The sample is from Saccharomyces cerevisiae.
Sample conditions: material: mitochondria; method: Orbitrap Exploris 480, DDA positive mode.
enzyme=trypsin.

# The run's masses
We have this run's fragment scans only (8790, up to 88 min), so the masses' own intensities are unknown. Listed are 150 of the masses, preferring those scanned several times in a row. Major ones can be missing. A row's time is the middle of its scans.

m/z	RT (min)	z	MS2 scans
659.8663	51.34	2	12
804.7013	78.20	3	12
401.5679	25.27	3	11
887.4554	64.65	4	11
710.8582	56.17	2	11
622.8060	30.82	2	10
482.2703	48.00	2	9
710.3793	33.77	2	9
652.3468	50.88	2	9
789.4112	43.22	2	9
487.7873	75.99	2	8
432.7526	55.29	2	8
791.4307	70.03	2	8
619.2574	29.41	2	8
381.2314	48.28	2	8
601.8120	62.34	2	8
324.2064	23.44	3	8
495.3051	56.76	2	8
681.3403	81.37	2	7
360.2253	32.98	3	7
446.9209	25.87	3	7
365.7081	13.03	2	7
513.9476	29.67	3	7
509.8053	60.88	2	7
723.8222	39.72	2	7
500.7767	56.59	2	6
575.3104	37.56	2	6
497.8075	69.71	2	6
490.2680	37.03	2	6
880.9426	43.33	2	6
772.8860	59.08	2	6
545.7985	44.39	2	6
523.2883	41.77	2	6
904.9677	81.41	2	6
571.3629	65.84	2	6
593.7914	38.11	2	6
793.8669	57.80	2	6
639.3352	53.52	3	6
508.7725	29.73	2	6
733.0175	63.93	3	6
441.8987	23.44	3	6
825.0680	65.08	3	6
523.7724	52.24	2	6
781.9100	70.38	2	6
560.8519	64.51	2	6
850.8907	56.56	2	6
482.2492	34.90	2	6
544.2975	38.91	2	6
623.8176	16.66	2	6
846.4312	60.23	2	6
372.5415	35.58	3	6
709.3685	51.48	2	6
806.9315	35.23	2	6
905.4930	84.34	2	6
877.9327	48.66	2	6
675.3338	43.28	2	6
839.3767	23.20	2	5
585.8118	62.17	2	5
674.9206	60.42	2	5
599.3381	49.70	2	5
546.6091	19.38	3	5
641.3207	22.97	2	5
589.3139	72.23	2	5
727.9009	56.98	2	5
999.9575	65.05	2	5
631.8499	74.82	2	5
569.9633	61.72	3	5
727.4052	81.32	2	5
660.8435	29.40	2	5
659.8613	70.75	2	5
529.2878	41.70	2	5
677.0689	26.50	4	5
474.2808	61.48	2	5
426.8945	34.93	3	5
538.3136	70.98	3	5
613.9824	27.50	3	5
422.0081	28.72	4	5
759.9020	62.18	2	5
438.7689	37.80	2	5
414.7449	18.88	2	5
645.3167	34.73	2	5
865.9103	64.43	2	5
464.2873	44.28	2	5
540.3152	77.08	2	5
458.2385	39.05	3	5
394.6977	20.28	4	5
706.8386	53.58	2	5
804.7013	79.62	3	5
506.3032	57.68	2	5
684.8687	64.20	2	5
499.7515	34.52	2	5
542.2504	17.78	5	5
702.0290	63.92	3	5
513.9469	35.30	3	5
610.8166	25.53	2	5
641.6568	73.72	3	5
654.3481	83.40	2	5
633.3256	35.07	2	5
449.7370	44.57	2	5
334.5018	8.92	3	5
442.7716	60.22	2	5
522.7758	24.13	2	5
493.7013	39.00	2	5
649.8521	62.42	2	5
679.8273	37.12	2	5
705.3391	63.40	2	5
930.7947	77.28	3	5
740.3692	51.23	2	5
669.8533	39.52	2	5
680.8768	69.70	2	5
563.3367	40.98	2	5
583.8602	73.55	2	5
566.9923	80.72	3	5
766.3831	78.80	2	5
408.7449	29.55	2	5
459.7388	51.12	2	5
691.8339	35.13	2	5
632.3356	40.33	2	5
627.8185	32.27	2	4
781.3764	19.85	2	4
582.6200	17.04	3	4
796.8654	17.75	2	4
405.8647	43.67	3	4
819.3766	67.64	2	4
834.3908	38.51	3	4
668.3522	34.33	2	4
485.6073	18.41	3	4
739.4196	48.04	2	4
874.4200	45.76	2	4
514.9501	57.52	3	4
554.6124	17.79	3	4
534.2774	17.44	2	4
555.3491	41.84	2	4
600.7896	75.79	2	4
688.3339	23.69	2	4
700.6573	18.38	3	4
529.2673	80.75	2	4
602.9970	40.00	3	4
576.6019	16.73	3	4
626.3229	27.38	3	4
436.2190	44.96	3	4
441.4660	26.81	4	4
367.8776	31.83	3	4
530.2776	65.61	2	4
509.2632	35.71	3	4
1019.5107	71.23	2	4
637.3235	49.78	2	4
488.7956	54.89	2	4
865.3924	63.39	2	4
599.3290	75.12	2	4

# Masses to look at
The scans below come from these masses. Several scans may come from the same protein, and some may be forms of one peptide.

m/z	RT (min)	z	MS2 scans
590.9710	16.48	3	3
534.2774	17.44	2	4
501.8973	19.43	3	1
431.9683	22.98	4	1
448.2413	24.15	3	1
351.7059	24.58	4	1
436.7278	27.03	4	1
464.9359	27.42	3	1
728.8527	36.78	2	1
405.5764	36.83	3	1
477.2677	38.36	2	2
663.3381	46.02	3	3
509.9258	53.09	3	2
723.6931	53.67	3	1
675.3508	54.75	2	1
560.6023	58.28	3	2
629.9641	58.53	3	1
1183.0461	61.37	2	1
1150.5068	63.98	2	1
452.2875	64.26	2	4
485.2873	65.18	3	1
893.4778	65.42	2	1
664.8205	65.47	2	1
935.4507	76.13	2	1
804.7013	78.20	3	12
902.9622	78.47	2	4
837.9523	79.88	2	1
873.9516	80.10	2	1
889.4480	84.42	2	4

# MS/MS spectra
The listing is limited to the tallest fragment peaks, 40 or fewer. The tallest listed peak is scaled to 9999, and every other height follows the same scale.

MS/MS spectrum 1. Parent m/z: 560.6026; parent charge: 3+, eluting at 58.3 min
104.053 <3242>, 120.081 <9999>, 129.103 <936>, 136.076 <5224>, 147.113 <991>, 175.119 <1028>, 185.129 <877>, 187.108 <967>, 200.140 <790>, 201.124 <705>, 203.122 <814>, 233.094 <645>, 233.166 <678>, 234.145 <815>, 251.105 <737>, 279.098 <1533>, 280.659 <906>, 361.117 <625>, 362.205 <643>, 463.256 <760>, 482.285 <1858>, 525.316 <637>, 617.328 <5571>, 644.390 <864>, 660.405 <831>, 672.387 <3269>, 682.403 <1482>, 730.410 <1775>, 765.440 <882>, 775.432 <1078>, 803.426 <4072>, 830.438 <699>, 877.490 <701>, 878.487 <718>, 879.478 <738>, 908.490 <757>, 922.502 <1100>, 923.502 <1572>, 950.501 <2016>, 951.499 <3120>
Labelled peaks:
- imm(Y), 136.076
- imm(M), 104.053
- y4, 482.285
- b2, 279.098
- y6, 682.403
- y1, 175.119
- y7-CH4SO, 765.440
- a2, 251.105
- int MND, 361.117
Rank 1: YDLMNDVM[Oxidation]SLGIHR [0.55]; or YDLM[Oxidation]NDVMSLGIHR [0.35]
Same sequence; the site is what is uncertain.
Source protein: 2-methoxy-6-polyprenyl-1,4-benzoquinol methylase, mitochondrial (COQ5, P49017)
Further peaks fit a co-eluting peptide: RPIASFMFLGPTGTGK, 3+, precursor 560.64. Ions: y1 147.113, y4 362.205, b5 525.316, y7 617.328, b6 672.387, y8 730.410, b7 803.426

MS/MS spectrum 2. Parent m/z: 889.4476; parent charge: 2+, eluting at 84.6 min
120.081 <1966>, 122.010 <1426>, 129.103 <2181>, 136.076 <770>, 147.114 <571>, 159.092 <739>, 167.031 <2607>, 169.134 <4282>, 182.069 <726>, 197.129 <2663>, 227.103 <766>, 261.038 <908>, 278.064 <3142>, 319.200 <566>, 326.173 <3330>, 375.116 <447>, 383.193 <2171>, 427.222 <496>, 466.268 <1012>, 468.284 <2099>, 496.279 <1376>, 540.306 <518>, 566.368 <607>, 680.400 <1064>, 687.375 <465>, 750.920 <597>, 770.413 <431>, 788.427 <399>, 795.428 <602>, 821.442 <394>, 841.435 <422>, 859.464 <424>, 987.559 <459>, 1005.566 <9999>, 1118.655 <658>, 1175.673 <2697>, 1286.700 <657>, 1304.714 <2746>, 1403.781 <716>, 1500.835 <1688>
Labelled peaks:
- y9, 1005.566
- int PV-CO, 169.134
- int PVE, 326.173
- b2, 278.064
- y12, 1304.714
- y11, 1175.673
- int PV, 197.129
- y1-H2O, 129.103
- int PVEG, 383.193
- imm(F), 120.081
- y14, 1500.835
- a1, 122.010
- int PVEGL, 496.279
- y6, 680.400
- y4, 466.268
- b2-NH3, 261.038
- y13, 1403.781
- y10, 1118.655
- y12-H2O, 1286.700
- y7, 795.428
- y14²⁺, 750.920
- y1, 147.114
- y3, 319.200
- int PLDTL, 540.306
- int PLDT, 427.222
- int PLDTLF, 687.375
- y9-H2O, 987.559
- b3, 375.116
Rank 1: C[Methylthio]QPVEGLPLDTLFTAK [0.99]
Source protein: Diacylglycerol pyrophosphate phosphatase 1 (DPP1, Q05521)

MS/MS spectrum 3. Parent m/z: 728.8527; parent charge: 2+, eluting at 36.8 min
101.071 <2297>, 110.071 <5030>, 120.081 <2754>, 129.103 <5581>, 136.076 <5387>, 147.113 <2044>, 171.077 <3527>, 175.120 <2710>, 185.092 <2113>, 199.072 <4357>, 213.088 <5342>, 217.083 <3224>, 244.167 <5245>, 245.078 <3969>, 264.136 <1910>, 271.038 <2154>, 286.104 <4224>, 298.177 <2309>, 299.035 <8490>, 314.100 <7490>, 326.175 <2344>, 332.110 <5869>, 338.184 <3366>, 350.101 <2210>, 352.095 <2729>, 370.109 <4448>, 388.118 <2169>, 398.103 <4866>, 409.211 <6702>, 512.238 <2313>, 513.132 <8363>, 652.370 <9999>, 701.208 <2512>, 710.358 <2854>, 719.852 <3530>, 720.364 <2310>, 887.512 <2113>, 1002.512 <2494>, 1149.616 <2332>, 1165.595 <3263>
Labelled peaks:
- y6, 652.370
- y1-H2O, 129.103
- y2, 244.167
- b3-CH4SO, 286.104
- precursor-H2O²⁺, 719.852
- b2-CH4SO, 171.077
- b3, 350.101
- y1, 147.113
Rank 1: M[Oxidation]SDLDNLPPVDPK [0.90]
Source protein: Valine--tRNA ligase, mitochondrial (VAS1, P07806)

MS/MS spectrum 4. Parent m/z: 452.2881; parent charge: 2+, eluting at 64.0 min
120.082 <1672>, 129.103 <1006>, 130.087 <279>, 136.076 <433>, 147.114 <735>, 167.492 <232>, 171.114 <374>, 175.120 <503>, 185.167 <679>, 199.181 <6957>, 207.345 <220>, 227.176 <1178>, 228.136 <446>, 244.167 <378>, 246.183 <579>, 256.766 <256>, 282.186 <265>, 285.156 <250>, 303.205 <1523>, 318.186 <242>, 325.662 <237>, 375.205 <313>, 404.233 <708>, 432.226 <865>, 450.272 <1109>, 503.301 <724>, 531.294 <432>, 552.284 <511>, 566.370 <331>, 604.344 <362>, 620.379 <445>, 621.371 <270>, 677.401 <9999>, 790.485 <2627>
Labelled peaks:
- y7, 677.401
- a2, 199.181
- y8, 790.485
- imm(F), 120.082
- y3, 303.205
- b2, 227.176
- y4, 450.272
- y1-H2O, 129.103
- y1, 147.114
- y2, 246.183
- int LGG, 228.136
- y6, 620.379
- int LG, 171.114
- int GGLF, 375.205
- y1-NH3, 130.087
- y5²⁺, 282.186
Rank 1: LLGGLFGVK [0.99]
Source protein: Inorganic phosphate transporter PHO86 (PHO86, P46956)

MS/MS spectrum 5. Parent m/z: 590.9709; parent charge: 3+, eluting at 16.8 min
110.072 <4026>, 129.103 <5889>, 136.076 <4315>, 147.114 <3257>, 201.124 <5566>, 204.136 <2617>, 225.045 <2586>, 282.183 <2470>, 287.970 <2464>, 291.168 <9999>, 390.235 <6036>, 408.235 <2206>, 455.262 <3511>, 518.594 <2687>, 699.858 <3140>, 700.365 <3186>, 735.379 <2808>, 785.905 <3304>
Labelled peaks: -
Rank 1: no confident match

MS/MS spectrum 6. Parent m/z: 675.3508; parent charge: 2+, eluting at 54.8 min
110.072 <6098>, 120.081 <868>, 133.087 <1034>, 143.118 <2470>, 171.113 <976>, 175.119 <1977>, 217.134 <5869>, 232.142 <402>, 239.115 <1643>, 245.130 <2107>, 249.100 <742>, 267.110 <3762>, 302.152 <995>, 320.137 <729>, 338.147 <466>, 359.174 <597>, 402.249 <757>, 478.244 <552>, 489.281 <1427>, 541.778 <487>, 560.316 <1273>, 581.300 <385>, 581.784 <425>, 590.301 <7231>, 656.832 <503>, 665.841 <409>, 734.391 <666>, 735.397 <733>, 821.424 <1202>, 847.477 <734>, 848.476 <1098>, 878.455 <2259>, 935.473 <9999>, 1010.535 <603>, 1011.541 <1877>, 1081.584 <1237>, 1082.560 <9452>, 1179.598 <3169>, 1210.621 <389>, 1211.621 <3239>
Labelled peaks:
- y10, 935.473
- y12²⁺, 590.301
- int PF-CO, 217.134
- y12, 1179.598
- a2, 143.118
- y9, 878.455
- int PF, 245.130
- y1, 175.119
- y5, 489.281
- y6, 560.316
- y8, 821.424
- int PFG, 302.152
- b2, 171.113
- imm(F), 120.081
- y4, 402.249
- int PFGG, 359.174
- y11²⁺, 541.778
- y12-NH3²⁺, 581.784
- y2, 232.142
- y12-H2O²⁺, 581.300
Rank 1: AVPFGGFNASGLGR [0.99]
Source protein: Potassium-activated aldehyde dehydrogenase, mitochondrial (ALD4, P46367)

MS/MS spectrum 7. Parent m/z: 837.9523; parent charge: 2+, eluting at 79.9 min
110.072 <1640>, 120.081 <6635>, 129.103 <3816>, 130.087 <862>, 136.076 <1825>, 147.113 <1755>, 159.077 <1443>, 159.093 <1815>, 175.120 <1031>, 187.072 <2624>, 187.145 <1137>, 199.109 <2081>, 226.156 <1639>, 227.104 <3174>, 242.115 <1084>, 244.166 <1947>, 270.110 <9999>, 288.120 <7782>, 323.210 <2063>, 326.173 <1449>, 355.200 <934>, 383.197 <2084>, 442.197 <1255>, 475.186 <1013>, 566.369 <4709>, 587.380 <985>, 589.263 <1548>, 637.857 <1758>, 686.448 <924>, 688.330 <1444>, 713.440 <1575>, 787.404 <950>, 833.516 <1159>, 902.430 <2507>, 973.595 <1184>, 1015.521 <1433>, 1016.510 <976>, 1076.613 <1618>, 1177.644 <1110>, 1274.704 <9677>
Labelled peaks:
- b3-H2O, 270.110
- y11, 1274.704
- b3, 288.120
- imm(F), 120.081
- y1-H2O, 129.103
- b2, 187.072
- b4-H2O, 383.197
- int PT, 199.109
- y11²⁺, 637.857
- y1, 147.113
- y9, 1076.613
- int PTNEF, 589.263
- int PTNEFV, 688.330
- a2, 159.077
- int PTNE, 442.197
- y7, 833.516
- y10, 1177.644
- y5, 587.380
- y6, 686.448
- y1-NH3, 130.087
Rank 1: DATIPTNEFVVDIIK [0.99]
Source protein: Vacuolar protein sorting-associated protein 1 (VPS1, P21576)

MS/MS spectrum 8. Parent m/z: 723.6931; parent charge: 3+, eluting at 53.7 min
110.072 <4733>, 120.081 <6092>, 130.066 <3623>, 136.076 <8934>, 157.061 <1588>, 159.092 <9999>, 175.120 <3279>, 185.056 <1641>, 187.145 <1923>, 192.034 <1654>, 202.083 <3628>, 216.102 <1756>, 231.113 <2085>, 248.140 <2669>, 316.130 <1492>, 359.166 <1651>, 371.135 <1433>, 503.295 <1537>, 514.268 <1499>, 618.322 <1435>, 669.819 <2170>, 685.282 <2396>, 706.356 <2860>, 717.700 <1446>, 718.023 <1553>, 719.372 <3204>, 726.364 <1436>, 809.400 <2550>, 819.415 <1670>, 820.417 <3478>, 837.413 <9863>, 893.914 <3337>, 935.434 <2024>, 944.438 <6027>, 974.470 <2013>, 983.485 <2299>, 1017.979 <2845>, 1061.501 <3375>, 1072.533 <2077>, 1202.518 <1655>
Labelled peaks:
- y7, 837.413
- imm(Y), 136.076
- imm(F), 120.081
- imm(H), 110.072
- y9, 1061.501
- y1, 175.120
- b12-H2O²⁺, 706.356
- a2, 248.140
- y14²⁺, 809.400
- y8, 974.470
- precursor-NH3³⁺, 718.023
Rank 1: QFYINDLTISHPYATTER [0.90]
Source protein: Diacylglycerol pyrophosphate phosphatase 1 (DPP1, Q05521)

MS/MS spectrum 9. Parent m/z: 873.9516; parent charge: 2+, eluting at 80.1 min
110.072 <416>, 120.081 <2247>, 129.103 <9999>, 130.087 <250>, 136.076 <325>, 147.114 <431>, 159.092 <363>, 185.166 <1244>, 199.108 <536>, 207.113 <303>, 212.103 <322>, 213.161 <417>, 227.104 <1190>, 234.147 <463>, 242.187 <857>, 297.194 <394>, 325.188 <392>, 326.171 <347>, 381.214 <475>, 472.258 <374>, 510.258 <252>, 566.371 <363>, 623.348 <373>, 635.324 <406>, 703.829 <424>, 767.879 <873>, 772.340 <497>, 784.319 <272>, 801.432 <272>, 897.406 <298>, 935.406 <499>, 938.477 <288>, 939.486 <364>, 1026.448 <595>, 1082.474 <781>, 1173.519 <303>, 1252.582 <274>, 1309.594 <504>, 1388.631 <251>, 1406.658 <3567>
Labelled peaks:
- y1-H2O, 129.103
- y12, 1406.658
- imm(F), 120.081
- a2, 185.166
- y13²⁺, 767.879
- int LK, 242.187
- y8, 1082.474
- y11, 1309.594
- y7, 935.406
- y6, 772.340
- y3, 381.214
- y2, 234.147
- y1, 147.114
- y12²⁺, 703.829
- b2, 213.161
- int PGGIFY, 635.324
- int PGGI, 325.188
- int PGGIF, 472.258
- y5, 623.348
- imm(Y), 136.076
- int PGG, 212.103
- y10, 1252.582
- y4, 510.258
- y12-H2O, 1388.631
- y1-NH3, 130.087
Rank 1: VLKPGGIFYC[Methylthio]LEFSK [0.99]
Source protein: 2-methoxy-6-polyprenyl-1,4-benzoquinol methylase, mitochondrial (COQ5, P49017)

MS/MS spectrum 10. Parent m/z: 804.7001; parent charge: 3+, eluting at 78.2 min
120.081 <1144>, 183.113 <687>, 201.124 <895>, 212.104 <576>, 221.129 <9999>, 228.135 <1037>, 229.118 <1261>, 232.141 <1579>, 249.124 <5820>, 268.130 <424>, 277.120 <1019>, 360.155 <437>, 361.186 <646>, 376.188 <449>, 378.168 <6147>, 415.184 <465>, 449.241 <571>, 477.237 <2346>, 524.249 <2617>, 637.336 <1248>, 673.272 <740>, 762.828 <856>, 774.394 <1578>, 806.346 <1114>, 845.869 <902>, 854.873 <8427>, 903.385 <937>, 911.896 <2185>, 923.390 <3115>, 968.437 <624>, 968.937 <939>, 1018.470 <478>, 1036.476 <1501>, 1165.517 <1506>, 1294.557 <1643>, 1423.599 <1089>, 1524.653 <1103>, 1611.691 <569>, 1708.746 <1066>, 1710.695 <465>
Labelled peaks:
- a2, 221.129
- y14²⁺, 854.873
- b3, 378.168
- b2, 249.124
- y7, 923.390
- y4, 524.249
- b4, 477.237
- y15²⁺, 911.896
- y10, 1294.557
- y2, 232.141
- y6, 774.394
- y9, 1165.517
- y8, 1036.476
- int EV, 229.118
- y5, 637.336
- imm(F), 120.081
- y13²⁺, 806.346
- y12, 1524.653
- y11, 1423.599
- y14, 1708.746
- int IN, 228.135
- int FE, 277.120
- y16²⁺ 13C, 968.937
- y15-NH3²⁺, 903.385
- y14-H2O²⁺, 845.869
- int EV-CO, 201.124
- y12²⁺, 762.828
- int PSTEEE, 673.272
- y3, 361.186
- y16²⁺, 968.437
- int NP, 212.104
- a4, 449.241
- y13, 1611.691
- y8-H2O, 1018.470
- int PSTE, 415.184
- int FEV, 376.188
- b3-H2O, 360.155
Rank 1: TFEVINPSTEEEIC[Methylthio]HIYEGR [0.99]
Source protein: Potassium-activated aldehyde dehydrogenase, mitochondrial (ALD4, P46367)

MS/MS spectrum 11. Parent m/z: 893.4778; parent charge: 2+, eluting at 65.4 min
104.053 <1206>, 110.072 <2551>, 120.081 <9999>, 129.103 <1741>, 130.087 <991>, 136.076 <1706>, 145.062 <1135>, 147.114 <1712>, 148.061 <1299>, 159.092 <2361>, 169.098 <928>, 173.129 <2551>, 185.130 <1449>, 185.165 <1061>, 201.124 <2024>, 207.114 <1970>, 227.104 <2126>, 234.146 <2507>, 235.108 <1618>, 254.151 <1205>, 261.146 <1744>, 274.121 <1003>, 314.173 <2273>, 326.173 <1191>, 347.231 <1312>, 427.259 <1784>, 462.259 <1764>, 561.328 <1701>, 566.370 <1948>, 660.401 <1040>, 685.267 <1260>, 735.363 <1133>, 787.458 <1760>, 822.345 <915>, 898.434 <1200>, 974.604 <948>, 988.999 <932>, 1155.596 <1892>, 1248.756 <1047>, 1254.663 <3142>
Labelled peaks:
- b11, 1254.663
- b3, 314.173
- b10, 1155.596
- b4, 427.259
- y2, 261.146
- b2, 185.130
- y1, 148.061
Rank 1: LAELIEQDKDVIASIE [0.90]
Source protein: Potassium-activated aldehyde dehydrogenase, mitochondrial (ALD4, P46367)

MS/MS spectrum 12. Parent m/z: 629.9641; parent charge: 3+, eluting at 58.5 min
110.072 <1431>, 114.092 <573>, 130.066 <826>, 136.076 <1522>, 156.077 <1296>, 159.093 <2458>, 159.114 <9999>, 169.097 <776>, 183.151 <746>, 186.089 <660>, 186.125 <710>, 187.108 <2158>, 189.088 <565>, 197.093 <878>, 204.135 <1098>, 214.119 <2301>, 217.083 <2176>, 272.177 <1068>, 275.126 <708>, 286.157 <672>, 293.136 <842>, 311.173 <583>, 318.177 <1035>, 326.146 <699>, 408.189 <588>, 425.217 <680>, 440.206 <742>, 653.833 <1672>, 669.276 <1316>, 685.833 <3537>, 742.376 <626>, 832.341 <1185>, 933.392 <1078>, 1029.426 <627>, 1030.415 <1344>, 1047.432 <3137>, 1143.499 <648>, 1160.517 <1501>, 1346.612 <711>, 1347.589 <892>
Labelled peaks:
- y8, 1047.432
- imm(W), 159.093
- b2, 214.119
- imm(Y), 136.076
- y9, 1160.517
- imm(H), 110.072
- y5, 669.276
- y1, 156.077
- y6, 832.341
- y7, 933.392
- b2-NH3, 197.093
- y2, 293.136
- y3, 440.206
- a2, 186.125
- y2-H2O, 275.126
- b5-H2O, 425.217
- int VW, 286.157
- int NA, 186.089
- y9-NH3, 1143.499
- y8-H2O, 1029.426
Rank 1: VNAGTVWINTYNDFHH [0.99]
Source protein: Potassium-activated aldehyde dehydrogenase, mitochondrial (ALD4, P46367)

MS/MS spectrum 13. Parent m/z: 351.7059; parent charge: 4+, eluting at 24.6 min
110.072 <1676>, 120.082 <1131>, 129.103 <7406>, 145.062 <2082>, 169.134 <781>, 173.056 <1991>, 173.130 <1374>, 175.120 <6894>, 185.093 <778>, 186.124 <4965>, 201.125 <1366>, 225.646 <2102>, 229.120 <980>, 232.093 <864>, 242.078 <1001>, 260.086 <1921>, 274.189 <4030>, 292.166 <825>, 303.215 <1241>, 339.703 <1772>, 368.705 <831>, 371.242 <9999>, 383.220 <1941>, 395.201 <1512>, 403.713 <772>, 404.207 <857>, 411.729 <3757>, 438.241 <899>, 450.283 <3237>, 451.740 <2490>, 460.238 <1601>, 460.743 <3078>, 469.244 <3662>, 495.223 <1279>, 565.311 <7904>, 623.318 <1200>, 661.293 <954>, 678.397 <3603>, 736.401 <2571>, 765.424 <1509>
Labelled peaks:
- y3, 371.242
- y1, 175.120
- y3²⁺, 186.124
- y2, 274.189
- b8²⁺, 460.743
- b6, 736.401
- b8-H2O²⁺, 451.740
- imm(H), 110.072
- int EDIH, 495.223
- b6²⁺, 368.705
Rank 1: IKEDIHPSLPVR [0.90]
Source protein: Glutamate--tRNA ligase, mitochondrial (MSE1, P48525)

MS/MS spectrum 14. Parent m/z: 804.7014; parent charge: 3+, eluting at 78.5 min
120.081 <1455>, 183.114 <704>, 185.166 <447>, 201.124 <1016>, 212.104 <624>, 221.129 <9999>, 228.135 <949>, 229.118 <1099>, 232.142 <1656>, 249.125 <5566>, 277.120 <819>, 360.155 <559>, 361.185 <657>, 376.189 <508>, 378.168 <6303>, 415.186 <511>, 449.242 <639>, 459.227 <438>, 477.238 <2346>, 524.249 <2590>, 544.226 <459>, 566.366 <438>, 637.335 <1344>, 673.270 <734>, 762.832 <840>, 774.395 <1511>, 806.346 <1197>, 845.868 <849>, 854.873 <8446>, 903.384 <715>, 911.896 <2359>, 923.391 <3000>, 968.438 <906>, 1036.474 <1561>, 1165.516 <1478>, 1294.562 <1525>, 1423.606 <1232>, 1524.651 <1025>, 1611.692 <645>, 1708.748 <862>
Same precursor as scan 10 and at about the same time. Recurring here: that scan's y12, y12²⁺, y13, y13²⁺, y14, y14²⁺, y15²⁺ and y16²⁺.
Labelled peaks:
- a2, 221.129
- y14²⁺, 854.873
- b3, 378.168
- b2, 249.125
- y7, 923.391
- y4, 524.249
- y15²⁺, 911.896
- b4, 477.238
- y2, 232.142
- y8, 1036.474
- y10, 1294.562
- y6, 774.395
- y9, 1165.516
- imm(F), 120.081
- y5, 637.335
- y11, 1423.606
- y13²⁺, 806.346
- int EV, 229.118
- y12, 1524.651
- int EV-CO, 201.124
- int IN, 228.135
- y16²⁺, 968.438
- y14, 1708.748
- y14-H2O²⁺, 845.868
- y12²⁺, 762.832
- int FE, 277.120
- int PSTEEE, 673.270
- y15-NH3²⁺, 903.384
- y3, 361.185
- y13, 1611.692
- a4, 449.242
- int NP, 212.104
- b3-H2O, 360.155
- int PSTE, 415.186
- int FEV, 376.189
- int PSTEE, 544.226
- b4-H2O, 459.227
Rank 1: TFEVINPSTEEEIC[Methylthio]HIYEGR [0.99]
Source protein: Potassium-activated aldehyde dehydrogenase, mitochondrial (ALD4, P46367)

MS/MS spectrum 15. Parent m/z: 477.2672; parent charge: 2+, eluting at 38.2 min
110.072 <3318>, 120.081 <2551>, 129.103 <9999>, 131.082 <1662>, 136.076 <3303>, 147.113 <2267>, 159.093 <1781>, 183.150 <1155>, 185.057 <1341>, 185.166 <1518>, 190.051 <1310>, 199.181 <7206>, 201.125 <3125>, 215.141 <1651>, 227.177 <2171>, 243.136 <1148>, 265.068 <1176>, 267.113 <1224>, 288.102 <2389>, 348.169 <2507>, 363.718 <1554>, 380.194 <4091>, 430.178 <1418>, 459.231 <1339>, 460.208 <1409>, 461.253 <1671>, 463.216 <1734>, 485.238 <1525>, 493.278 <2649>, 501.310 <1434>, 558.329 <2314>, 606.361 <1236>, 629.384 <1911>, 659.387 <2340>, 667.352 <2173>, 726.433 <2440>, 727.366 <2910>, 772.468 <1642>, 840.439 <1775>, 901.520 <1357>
Labelled peaks:
- a2, 199.181
- int IEH, 380.194
- imm(H), 110.072
- y6, 727.366
- int LIEH, 493.278
- b2, 227.177
- y4, 485.238
- b5, 606.361
Rank 1: ILIEHLSE [0.99]
Source protein: Protein PET54 (PET54, P10834)

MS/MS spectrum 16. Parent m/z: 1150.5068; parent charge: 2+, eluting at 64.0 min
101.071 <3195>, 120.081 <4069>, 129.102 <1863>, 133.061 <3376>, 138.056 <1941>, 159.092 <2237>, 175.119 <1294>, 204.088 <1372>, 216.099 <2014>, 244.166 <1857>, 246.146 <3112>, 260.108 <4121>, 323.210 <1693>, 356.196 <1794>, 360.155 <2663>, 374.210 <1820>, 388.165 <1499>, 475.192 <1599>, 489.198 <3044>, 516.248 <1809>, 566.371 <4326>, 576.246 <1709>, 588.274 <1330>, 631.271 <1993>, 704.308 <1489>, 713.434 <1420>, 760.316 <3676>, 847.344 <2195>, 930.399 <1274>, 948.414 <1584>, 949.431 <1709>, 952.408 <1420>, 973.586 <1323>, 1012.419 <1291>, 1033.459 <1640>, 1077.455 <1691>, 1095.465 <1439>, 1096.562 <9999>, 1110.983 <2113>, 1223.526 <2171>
Labelled peaks:
- imm(F), 120.081
- b7, 760.316
- y1, 133.061
- imm(Q), 101.071
- y2, 246.146
- int PFDE, 489.198
- int DPF, 360.155
- b8, 847.344
- b11, 1223.526
- b6, 631.271
- a2, 129.102
- y3, 374.210
- b5, 516.248
- y3-H2O, 356.196
- y8, 949.431
- b10-H2O, 1077.455
- int QMQ, 388.165
- b10, 1095.465
- b9-H2O, 930.399
Rank 1: VGDPFDESTFQGAQTSQMQLN [0.99]
Source protein: Potassium-activated aldehyde dehydrogenase, mitochondrial (ALD4, P46367)

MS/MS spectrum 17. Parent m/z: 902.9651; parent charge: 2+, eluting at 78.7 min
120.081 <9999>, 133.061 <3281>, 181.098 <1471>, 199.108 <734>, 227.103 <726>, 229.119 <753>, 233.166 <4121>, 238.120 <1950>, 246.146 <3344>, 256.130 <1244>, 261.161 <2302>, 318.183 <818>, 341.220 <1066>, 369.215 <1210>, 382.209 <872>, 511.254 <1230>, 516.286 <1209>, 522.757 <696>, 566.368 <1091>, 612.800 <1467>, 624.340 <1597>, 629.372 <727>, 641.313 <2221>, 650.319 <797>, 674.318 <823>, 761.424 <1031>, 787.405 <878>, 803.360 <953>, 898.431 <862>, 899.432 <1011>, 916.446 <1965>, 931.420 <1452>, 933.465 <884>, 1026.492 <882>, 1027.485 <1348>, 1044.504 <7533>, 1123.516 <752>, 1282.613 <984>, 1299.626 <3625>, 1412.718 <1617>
Labelled peaks:
- imm(F), 120.081
- b9, 1044.504
- int LF-CO, 233.166
- b12, 1299.626
- y2, 246.146
- y1, 133.061
- int LF, 261.161
- b8, 916.446
- int PTG-H2O, 238.120
- b13, 1412.718
- b6, 624.340
- int PT-H2O, 181.098
- b9-NH3, 1027.485
- int PTG, 256.130
- int PNGLE, 511.254
- int PTGL, 369.215
- int PTGLF, 516.286
- y7, 761.424
- b12-NH3, 1282.613
- b9-H2O, 1026.492
- b7, 787.405
- b4, 382.209
- b8-H2O, 898.431
- int PNGLEY, 674.318
- int GLF, 318.183
- y2-NH3, 229.119
- int PT, 199.108
- int PTGLFI, 629.372
Rank 1: LPNGLEYEQPTGLFIN [0.90]
Source protein: Potassium-activated aldehyde dehydrogenase, mitochondrial (ALD4, P46367)

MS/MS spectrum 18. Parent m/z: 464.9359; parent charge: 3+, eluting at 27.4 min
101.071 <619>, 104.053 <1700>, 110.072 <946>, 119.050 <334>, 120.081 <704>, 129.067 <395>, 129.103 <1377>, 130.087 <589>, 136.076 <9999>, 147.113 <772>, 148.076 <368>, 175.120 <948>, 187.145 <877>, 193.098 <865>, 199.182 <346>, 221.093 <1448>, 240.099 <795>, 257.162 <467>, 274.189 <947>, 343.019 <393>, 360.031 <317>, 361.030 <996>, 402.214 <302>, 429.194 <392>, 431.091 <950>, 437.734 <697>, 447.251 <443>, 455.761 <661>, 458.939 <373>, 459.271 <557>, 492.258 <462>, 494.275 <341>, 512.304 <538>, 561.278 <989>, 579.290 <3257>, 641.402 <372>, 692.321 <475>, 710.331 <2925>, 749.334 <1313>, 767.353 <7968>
Labelled peaks:
- y1-H2O, 129.103
- imm(H), 110.072
- b2-NH3, 240.099
- y1, 147.113
- b8-H2O²⁺, 437.734
- y8²⁺, 455.761
- a1, 101.071
- y1-NH3, 130.087
- precursor-H2O³⁺ 13C, 459.271
- y9²⁺, 512.304
- y2-H2O, 257.162
- y8-NH3²⁺, 447.251
- precursor-H2O³⁺, 458.939
- b9-H2O²⁺, 494.275
- b7-H2O²⁺, 402.214
Rank 1: QQLLSNHAILQK [0.90]
Source protein: t-SNARE VTI1 (VTI1, Q04338)

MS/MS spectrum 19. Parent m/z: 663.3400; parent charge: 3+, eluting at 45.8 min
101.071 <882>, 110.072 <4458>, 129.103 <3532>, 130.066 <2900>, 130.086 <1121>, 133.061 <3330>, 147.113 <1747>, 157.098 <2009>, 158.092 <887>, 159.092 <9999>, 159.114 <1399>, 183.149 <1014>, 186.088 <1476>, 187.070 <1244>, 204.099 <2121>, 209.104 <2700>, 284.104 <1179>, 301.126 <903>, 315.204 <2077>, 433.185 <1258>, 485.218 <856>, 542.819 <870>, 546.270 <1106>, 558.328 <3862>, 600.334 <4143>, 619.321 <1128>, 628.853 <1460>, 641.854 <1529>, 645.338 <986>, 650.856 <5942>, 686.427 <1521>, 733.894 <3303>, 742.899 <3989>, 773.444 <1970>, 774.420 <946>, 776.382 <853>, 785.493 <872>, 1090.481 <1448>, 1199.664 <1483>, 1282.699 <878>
Labelled peaks: -
Rank 1: no confident match

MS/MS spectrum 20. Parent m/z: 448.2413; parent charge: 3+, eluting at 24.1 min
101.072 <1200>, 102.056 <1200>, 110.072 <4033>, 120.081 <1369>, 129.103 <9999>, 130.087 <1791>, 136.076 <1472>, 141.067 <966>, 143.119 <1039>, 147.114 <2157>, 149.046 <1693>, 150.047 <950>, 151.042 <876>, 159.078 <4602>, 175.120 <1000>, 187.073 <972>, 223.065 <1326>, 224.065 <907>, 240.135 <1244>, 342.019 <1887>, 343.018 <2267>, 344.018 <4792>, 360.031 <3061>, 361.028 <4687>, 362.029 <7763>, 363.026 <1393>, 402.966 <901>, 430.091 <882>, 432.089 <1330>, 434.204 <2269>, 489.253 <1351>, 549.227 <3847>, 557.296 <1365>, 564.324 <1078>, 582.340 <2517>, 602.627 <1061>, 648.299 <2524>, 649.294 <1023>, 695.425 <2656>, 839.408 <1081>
Labelled peaks:
- y5, 549.227
- b6, 695.425
- y6, 648.299
- b5, 582.340
- y4, 434.204
- imm(Q), 101.072
- b5-H2O, 564.324
- y1, 175.120
Rank 1: RPLQSLVDSGDR [0.90]
Source protein: t-SNARE VTI1 (VTI1, Q04338)

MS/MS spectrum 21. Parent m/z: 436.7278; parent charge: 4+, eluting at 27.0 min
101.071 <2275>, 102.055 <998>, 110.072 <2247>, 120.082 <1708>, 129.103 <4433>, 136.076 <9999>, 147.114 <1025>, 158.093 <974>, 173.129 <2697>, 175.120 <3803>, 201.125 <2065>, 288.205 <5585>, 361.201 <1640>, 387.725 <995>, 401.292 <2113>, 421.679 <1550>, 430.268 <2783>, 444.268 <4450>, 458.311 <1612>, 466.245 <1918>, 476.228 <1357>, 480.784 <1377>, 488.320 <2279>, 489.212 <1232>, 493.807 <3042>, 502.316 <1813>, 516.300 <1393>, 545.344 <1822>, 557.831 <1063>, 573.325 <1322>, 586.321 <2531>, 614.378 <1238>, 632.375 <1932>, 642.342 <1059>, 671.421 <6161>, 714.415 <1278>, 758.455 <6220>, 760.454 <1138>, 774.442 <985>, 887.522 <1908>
Labelled peaks:
- y2, 288.205
- y1, 175.120
- imm(Q), 101.071
- imm(H), 110.072
- y3, 401.292
- y8²⁺, 516.300
- a1, 102.055
- y1-NH3, 158.093
Rank 1: ENNLQNHHIENILR [0.90]
Source protein: MIOREX complex component 5 (MRX5, P47007)

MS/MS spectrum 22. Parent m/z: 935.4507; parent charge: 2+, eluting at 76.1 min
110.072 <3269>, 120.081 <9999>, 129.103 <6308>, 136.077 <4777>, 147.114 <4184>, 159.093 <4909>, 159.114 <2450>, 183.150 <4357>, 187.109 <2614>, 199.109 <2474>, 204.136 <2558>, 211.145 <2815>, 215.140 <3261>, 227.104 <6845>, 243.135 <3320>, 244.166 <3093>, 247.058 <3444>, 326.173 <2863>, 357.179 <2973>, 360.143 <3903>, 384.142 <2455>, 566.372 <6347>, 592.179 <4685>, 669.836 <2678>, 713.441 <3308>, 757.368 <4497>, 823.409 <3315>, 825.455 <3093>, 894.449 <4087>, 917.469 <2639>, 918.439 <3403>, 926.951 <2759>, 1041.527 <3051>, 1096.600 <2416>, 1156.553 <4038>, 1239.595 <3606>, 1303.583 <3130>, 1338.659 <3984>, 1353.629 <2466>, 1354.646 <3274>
Labelled peaks:
- imm(F), 120.081
- y1-H2O, 129.103
- imm(W), 159.093
- imm(Y), 136.077
- y12²⁺, 757.368
- y1, 147.114
- y7, 894.449
- y9, 1156.553
- b2, 243.135
- y6, 823.409
- a2, 215.140
- y10, 1303.583
- y8, 1041.527
- b3, 357.179
- precursor-NH3²⁺, 926.951
Rank 1: IENPLM[Oxidation]DFAYQQWAK [0.90]
Source protein: 2-methoxy-6-polyprenyl-1,4-benzoquinol methylase, mitochondrial (COQ5, P49017)

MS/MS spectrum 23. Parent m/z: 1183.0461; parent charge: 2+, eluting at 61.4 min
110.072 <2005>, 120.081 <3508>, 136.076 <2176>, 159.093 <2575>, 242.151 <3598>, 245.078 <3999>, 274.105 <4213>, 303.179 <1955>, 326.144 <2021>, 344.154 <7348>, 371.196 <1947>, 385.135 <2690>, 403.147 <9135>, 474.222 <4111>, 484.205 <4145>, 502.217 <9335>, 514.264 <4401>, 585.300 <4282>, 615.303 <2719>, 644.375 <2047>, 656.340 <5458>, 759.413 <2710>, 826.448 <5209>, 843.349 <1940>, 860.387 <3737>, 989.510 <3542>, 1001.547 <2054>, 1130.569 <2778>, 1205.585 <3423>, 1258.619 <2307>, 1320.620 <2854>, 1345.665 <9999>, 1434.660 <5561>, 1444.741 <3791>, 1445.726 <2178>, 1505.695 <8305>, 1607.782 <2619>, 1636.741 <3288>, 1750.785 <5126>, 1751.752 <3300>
Labelled peaks:
- b5, 502.217
- b4, 403.147
- y15, 1505.695
- y3, 344.154
- y14, 1434.660
- y7, 656.340
- y9, 826.448
- y17, 1750.785
- y5, 514.264
- y6, 585.300
- b3, 274.105
- b5-H2O, 484.205
- a5, 474.222
- int DE, 245.078
- b8, 860.387
- int GLA, 242.151
- y10, 989.510
- y12, 1205.585
- y16, 1636.741
- y13, 1320.620
- b6, 615.303
- b4-H2O, 385.135
- imm(Y), 136.076
- y3-H2O, 326.144
- imm(H), 110.072
Rank 1: SADEVINMANDSEYGLAAGIHTS [0.90]
Source protein: Potassium-activated aldehyde dehydrogenase, mitochondrial (ALD4, P46367)

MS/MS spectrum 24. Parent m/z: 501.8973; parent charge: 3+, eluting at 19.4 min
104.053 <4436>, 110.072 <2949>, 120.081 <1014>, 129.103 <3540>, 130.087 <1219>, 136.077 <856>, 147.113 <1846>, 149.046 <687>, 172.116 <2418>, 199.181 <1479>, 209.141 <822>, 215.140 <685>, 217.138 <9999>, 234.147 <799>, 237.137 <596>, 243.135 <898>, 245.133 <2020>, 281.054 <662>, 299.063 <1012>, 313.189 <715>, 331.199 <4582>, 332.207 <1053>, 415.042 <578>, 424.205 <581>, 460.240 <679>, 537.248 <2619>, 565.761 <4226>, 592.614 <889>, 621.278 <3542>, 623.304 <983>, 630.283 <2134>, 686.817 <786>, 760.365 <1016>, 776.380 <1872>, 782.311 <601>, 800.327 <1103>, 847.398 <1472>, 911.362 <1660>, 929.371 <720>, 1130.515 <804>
Labelled peaks:
- a2, 217.138
- y3, 331.199
- imm(M), 104.053
- y10²⁺, 565.761
- y11-H2O²⁺, 621.278
- y1-H2O, 129.103
- imm(H), 110.072
- y9²⁺, 537.248
- y11²⁺, 630.283
- b2, 245.133
- y1, 147.113
- y7, 847.398
- y1-NH3, 130.087
- y6, 760.365
- y5, 623.304
- int LE, 243.135
- imm(Y), 136.077
- y10, 1130.515
- y2, 234.147
- y3-H2O, 313.189
- int LE-CO, 215.140
- y4, 460.240
- y7²⁺, 424.205
Rank 1: MLEGPESHYEPSK [0.99]
Source protein: DNA ligase 1 (CDC9, P04819)

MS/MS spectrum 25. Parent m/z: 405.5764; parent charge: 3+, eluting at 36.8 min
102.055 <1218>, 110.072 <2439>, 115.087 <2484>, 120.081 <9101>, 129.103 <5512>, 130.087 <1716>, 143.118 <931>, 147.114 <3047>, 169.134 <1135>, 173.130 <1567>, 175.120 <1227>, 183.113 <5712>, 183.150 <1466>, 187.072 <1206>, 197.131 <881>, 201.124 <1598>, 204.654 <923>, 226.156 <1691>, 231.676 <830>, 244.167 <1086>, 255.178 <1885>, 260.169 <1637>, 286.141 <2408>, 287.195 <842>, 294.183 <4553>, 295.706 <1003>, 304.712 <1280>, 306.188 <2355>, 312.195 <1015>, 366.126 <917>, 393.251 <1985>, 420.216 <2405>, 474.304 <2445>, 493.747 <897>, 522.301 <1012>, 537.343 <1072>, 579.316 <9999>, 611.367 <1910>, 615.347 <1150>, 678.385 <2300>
Labelled peaks:
- y5, 579.316
- imm(F), 120.081
- int TV-H2O, 183.113
- y1-H2O, 129.103
- y2, 294.183
- y1, 147.114
- int VGE, 286.141
- b3-NH3, 306.188
- y6, 678.385
- y3, 393.251
- y1-NH3, 130.087
- b2, 226.156
- b5-H2O²⁺, 260.169
- int TV, 201.124
- int TV-CO, 173.130
- imm(E), 102.055
- int GE, 187.072
- b5, 537.343
- int PLT, 312.195
- y4, 522.301
- y3²⁺, 197.131
Rank 1: PKPLTVGEVFK [0.99]
Source protein: DNA ligase 1 (CDC9, P04819)

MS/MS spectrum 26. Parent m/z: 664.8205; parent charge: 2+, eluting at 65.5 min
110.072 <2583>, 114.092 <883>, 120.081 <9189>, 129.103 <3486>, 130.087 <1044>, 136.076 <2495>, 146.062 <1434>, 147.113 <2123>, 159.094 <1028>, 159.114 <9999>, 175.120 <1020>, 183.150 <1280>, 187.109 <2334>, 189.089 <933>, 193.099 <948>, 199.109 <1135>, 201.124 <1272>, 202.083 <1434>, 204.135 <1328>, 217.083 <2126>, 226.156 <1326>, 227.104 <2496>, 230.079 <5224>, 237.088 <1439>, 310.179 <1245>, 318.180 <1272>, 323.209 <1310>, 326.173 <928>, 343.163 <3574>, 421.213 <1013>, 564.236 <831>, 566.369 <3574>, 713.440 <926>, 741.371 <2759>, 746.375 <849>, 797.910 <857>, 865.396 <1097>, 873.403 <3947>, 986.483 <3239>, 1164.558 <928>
Labelled peaks:
- imm(F), 120.081
- b2, 230.079
- y7, 873.403
- b3, 343.163
- y1-H2O, 129.103
- y8, 986.483
- imm(Y), 136.076
- y1, 147.113
- a2, 202.083
- y2, 310.179
- y1-NH3, 130.087
- y3-H2O, 421.213
Rank 1: NDIISAFEEYK [0.99]
Source protein: Exocyst complex component SEC3 (SEC3, P33332)

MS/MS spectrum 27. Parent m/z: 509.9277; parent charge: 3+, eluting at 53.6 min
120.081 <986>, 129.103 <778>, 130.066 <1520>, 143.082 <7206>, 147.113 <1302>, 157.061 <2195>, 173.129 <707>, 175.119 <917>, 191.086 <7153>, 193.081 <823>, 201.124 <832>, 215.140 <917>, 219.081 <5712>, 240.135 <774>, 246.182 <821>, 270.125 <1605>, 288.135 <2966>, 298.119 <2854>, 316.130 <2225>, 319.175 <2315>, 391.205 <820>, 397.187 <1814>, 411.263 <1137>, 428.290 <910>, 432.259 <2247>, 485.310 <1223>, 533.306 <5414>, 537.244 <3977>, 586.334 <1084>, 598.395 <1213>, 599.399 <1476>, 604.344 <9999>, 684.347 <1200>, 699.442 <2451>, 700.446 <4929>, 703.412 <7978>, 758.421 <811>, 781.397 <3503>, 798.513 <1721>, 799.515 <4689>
Labelled peaks:
- b5, 537.244
- y6, 781.397
- y5, 684.347
- imm(F), 120.081
- y1, 175.119
- y6²⁺, 391.205
Rank 1: HNVDAPIPNFFTR [0.90]
Source protein: Vacuolar amino acid transporter 3 (AVT3, P36062)

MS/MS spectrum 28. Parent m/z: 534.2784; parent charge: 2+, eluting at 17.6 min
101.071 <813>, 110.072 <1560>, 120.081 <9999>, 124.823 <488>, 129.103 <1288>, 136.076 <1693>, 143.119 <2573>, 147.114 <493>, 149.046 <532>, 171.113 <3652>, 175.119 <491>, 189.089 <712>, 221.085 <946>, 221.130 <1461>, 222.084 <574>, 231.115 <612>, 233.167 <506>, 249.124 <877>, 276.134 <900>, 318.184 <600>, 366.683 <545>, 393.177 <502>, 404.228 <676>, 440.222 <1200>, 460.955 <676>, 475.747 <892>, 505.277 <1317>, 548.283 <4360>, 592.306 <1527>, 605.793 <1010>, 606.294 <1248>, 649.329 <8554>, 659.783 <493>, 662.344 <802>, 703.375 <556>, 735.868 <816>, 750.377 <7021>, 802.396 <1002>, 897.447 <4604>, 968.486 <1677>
Labelled peaks:
- imm(F), 120.081
- y7, 649.329
- y8, 750.377
- y9, 897.447
- b2, 171.113
- a2, 143.119
- y10, 968.486
- y6, 592.306
- int FT-CO, 221.130
- y5, 505.277
- y9-H2O²⁺, 440.222
- int FT, 249.124
- int ST, 189.089
- y4, 404.228
- int FT-H2O, 231.115
- b3, 318.184
- y8-H2O²⁺, 366.683
- int FTGS, 393.177
- y1, 175.119
Rank 1: VAFTGSTATGR [0.99]
Source protein: Potassium-activated aldehyde dehydrogenase, mitochondrial (ALD4, P46367)

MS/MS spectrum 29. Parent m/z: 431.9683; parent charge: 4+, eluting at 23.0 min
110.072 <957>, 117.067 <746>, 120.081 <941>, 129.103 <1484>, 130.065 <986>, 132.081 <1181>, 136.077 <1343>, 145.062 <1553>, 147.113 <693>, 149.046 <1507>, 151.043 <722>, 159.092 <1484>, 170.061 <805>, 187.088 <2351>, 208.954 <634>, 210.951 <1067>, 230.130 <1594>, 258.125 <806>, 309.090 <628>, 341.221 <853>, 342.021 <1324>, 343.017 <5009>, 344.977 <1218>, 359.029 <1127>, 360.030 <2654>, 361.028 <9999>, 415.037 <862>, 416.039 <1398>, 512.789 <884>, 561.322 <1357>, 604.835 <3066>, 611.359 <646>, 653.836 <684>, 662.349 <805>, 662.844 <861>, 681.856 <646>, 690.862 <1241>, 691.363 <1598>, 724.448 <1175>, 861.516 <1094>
Labelled peaks:
- y10²⁺, 604.835
- y12²⁺ 13C, 691.363
- a2, 230.130
- y1-H2O, 129.103
- imm(W), 159.092
- y9²⁺, 561.322
- imm(Y), 136.077
- y12²⁺, 690.862
- y6, 724.448
- y7, 861.516
- imm(H), 110.072
- y8²⁺, 512.789
- y3, 341.221
- b2, 258.125
- y11²⁺, 662.349
- y1, 147.113
- y11-NH3²⁺, 653.836
- y5, 611.359
- y12-H2O²⁺, 681.856
Rank 1: AWSGDSPYHLNRPPK [0.99]
Source protein: Large ribosomal subunit protein uL5m (MRPL7, P36519)

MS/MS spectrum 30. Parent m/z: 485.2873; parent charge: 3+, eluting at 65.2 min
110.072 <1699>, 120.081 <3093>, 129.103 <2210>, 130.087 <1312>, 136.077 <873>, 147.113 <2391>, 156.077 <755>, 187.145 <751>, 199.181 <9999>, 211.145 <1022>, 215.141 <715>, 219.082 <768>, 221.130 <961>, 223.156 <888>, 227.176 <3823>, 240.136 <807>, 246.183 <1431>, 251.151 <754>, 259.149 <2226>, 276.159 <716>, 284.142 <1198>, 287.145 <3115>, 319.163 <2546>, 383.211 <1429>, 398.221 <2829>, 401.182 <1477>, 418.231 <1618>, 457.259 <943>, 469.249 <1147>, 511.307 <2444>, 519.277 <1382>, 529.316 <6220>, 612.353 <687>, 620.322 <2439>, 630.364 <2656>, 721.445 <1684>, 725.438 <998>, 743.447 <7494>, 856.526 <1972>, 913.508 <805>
Labelled peaks:
- imm(F), 120.081
- b3, 398.221
- y3, 319.163
- b4, 511.307
- y6, 620.322
- y1, 147.113
- y1-H2O, 129.103
- imm(H), 110.072
- b6, 721.445
- y4, 418.231
- y5, 519.277
- y1-NH3, 130.087
Rank 1: FIHIPLLTTVGDK [0.99]
Source protein: Glutamate--tRNA ligase, mitochondrial (MSE1, P48525)

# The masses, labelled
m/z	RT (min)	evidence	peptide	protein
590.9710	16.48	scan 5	unassigned	-
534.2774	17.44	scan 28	VAFTGSTATGR	ALD4
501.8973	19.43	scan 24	MLEGPESHYEPSK	CDC9
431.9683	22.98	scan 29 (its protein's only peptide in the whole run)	AWSGDSPYHLNRPPK	MRPL7 (rests on one peptide)
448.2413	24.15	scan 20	RPLQSLVDSGDR	VTI1
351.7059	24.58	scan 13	IKEDIHPSLPVR	MSE1
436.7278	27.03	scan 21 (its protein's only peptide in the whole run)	ENNLQNHHIENILR	MRX5 (rests on one peptide)
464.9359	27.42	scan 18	QQLLSNHAILQK	VTI1
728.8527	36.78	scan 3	M[Oxidation]SDLDNLPPVDPK	VAS1
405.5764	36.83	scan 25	PKPLTVGEVFK	CDC9
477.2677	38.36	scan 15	ILIEHLSE	PET54
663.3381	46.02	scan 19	unassigned	-
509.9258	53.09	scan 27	HNVDAPIPNFFTR	AVT3
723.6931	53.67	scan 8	QFYINDLTISHPYATTER	DPP1
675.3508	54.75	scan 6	AVPFGGFNASGLGR	ALD4
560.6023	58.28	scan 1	YDLMNDVM[Oxidation]SLGIHR (site uncertain)	COQ5
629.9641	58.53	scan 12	VNAGTVWINTYNDFHH	ALD4
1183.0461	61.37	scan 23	SADEVINMANDSEYGLAAGIHTS	ALD4
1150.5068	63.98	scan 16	VGDPFDESTFQGAQTSQMQLN	ALD4
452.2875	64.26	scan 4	LLGGLFGVK	PHO86
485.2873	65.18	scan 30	FIHIPLLTTVGDK	MSE1
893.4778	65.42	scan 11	LAELIEQDKDVIASIE	ALD4
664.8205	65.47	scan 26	NDIISAFEEYK	SEC3
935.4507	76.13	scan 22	IENPLM[Oxidation]DFAYQQWAK	COQ5
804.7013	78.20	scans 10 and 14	TFEVINPSTEEEIC[Methylthio]HIYEGR	ALD4
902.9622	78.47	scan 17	LPNGLEYEQPTGLFIN	ALD4
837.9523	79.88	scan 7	DATIPTNEFVVDIIK	VPS1
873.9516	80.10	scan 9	VLKPGGIFYC[Methylthio]LEFSK	COQ5
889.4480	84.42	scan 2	C[Methylthio]QPVEGLPLDTLFTAK	DPP1

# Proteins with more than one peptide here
- Scans 1, 9 and 22: 3 peptides of 2-methoxy-6-polyprenyl-1,4-benzoquinol methylase, mitochondrial (COQ5, P49017). These scans cover residues 78-91 and 216-245 of its 307 residues.
- Scans 2 and 8: 2 peptides of Diacylglycerol pyrophosphate phosphatase 1 (DPP1, Q05521). These scans cover residues 44-61 and 132-147 of its 289 residues.
- Scans 6, 10, 11, 12, 14, 16, 17, 23 and 28: 8 peptides of Potassium-activated aldehyde dehydrogenase, mitochondrial (ALD4, P46367). These scans cover residues 35-50, 61-80, 115-130, 264-274, 353-373, 434-456 and 468-497 of its 519 residues.
- Scans 13 and 30: 2 peptides of Glutamate--tRNA ligase, mitochondrial (MSE1, P48525). These scans cover residues 35-46 and 278-290 of its 536 residues.
- Scans 18 and 20: 2 peptides of t-SNARE VTI1 (VTI1, Q04338). These scans cover residues 89-100 and 118-129 of its 217 residues.
- Scans 24 and 25: 2 peptides of DNA ligase 1 (CDC9, P04819). These scans cover residues 256-266 and 577-589 of its 755 residues.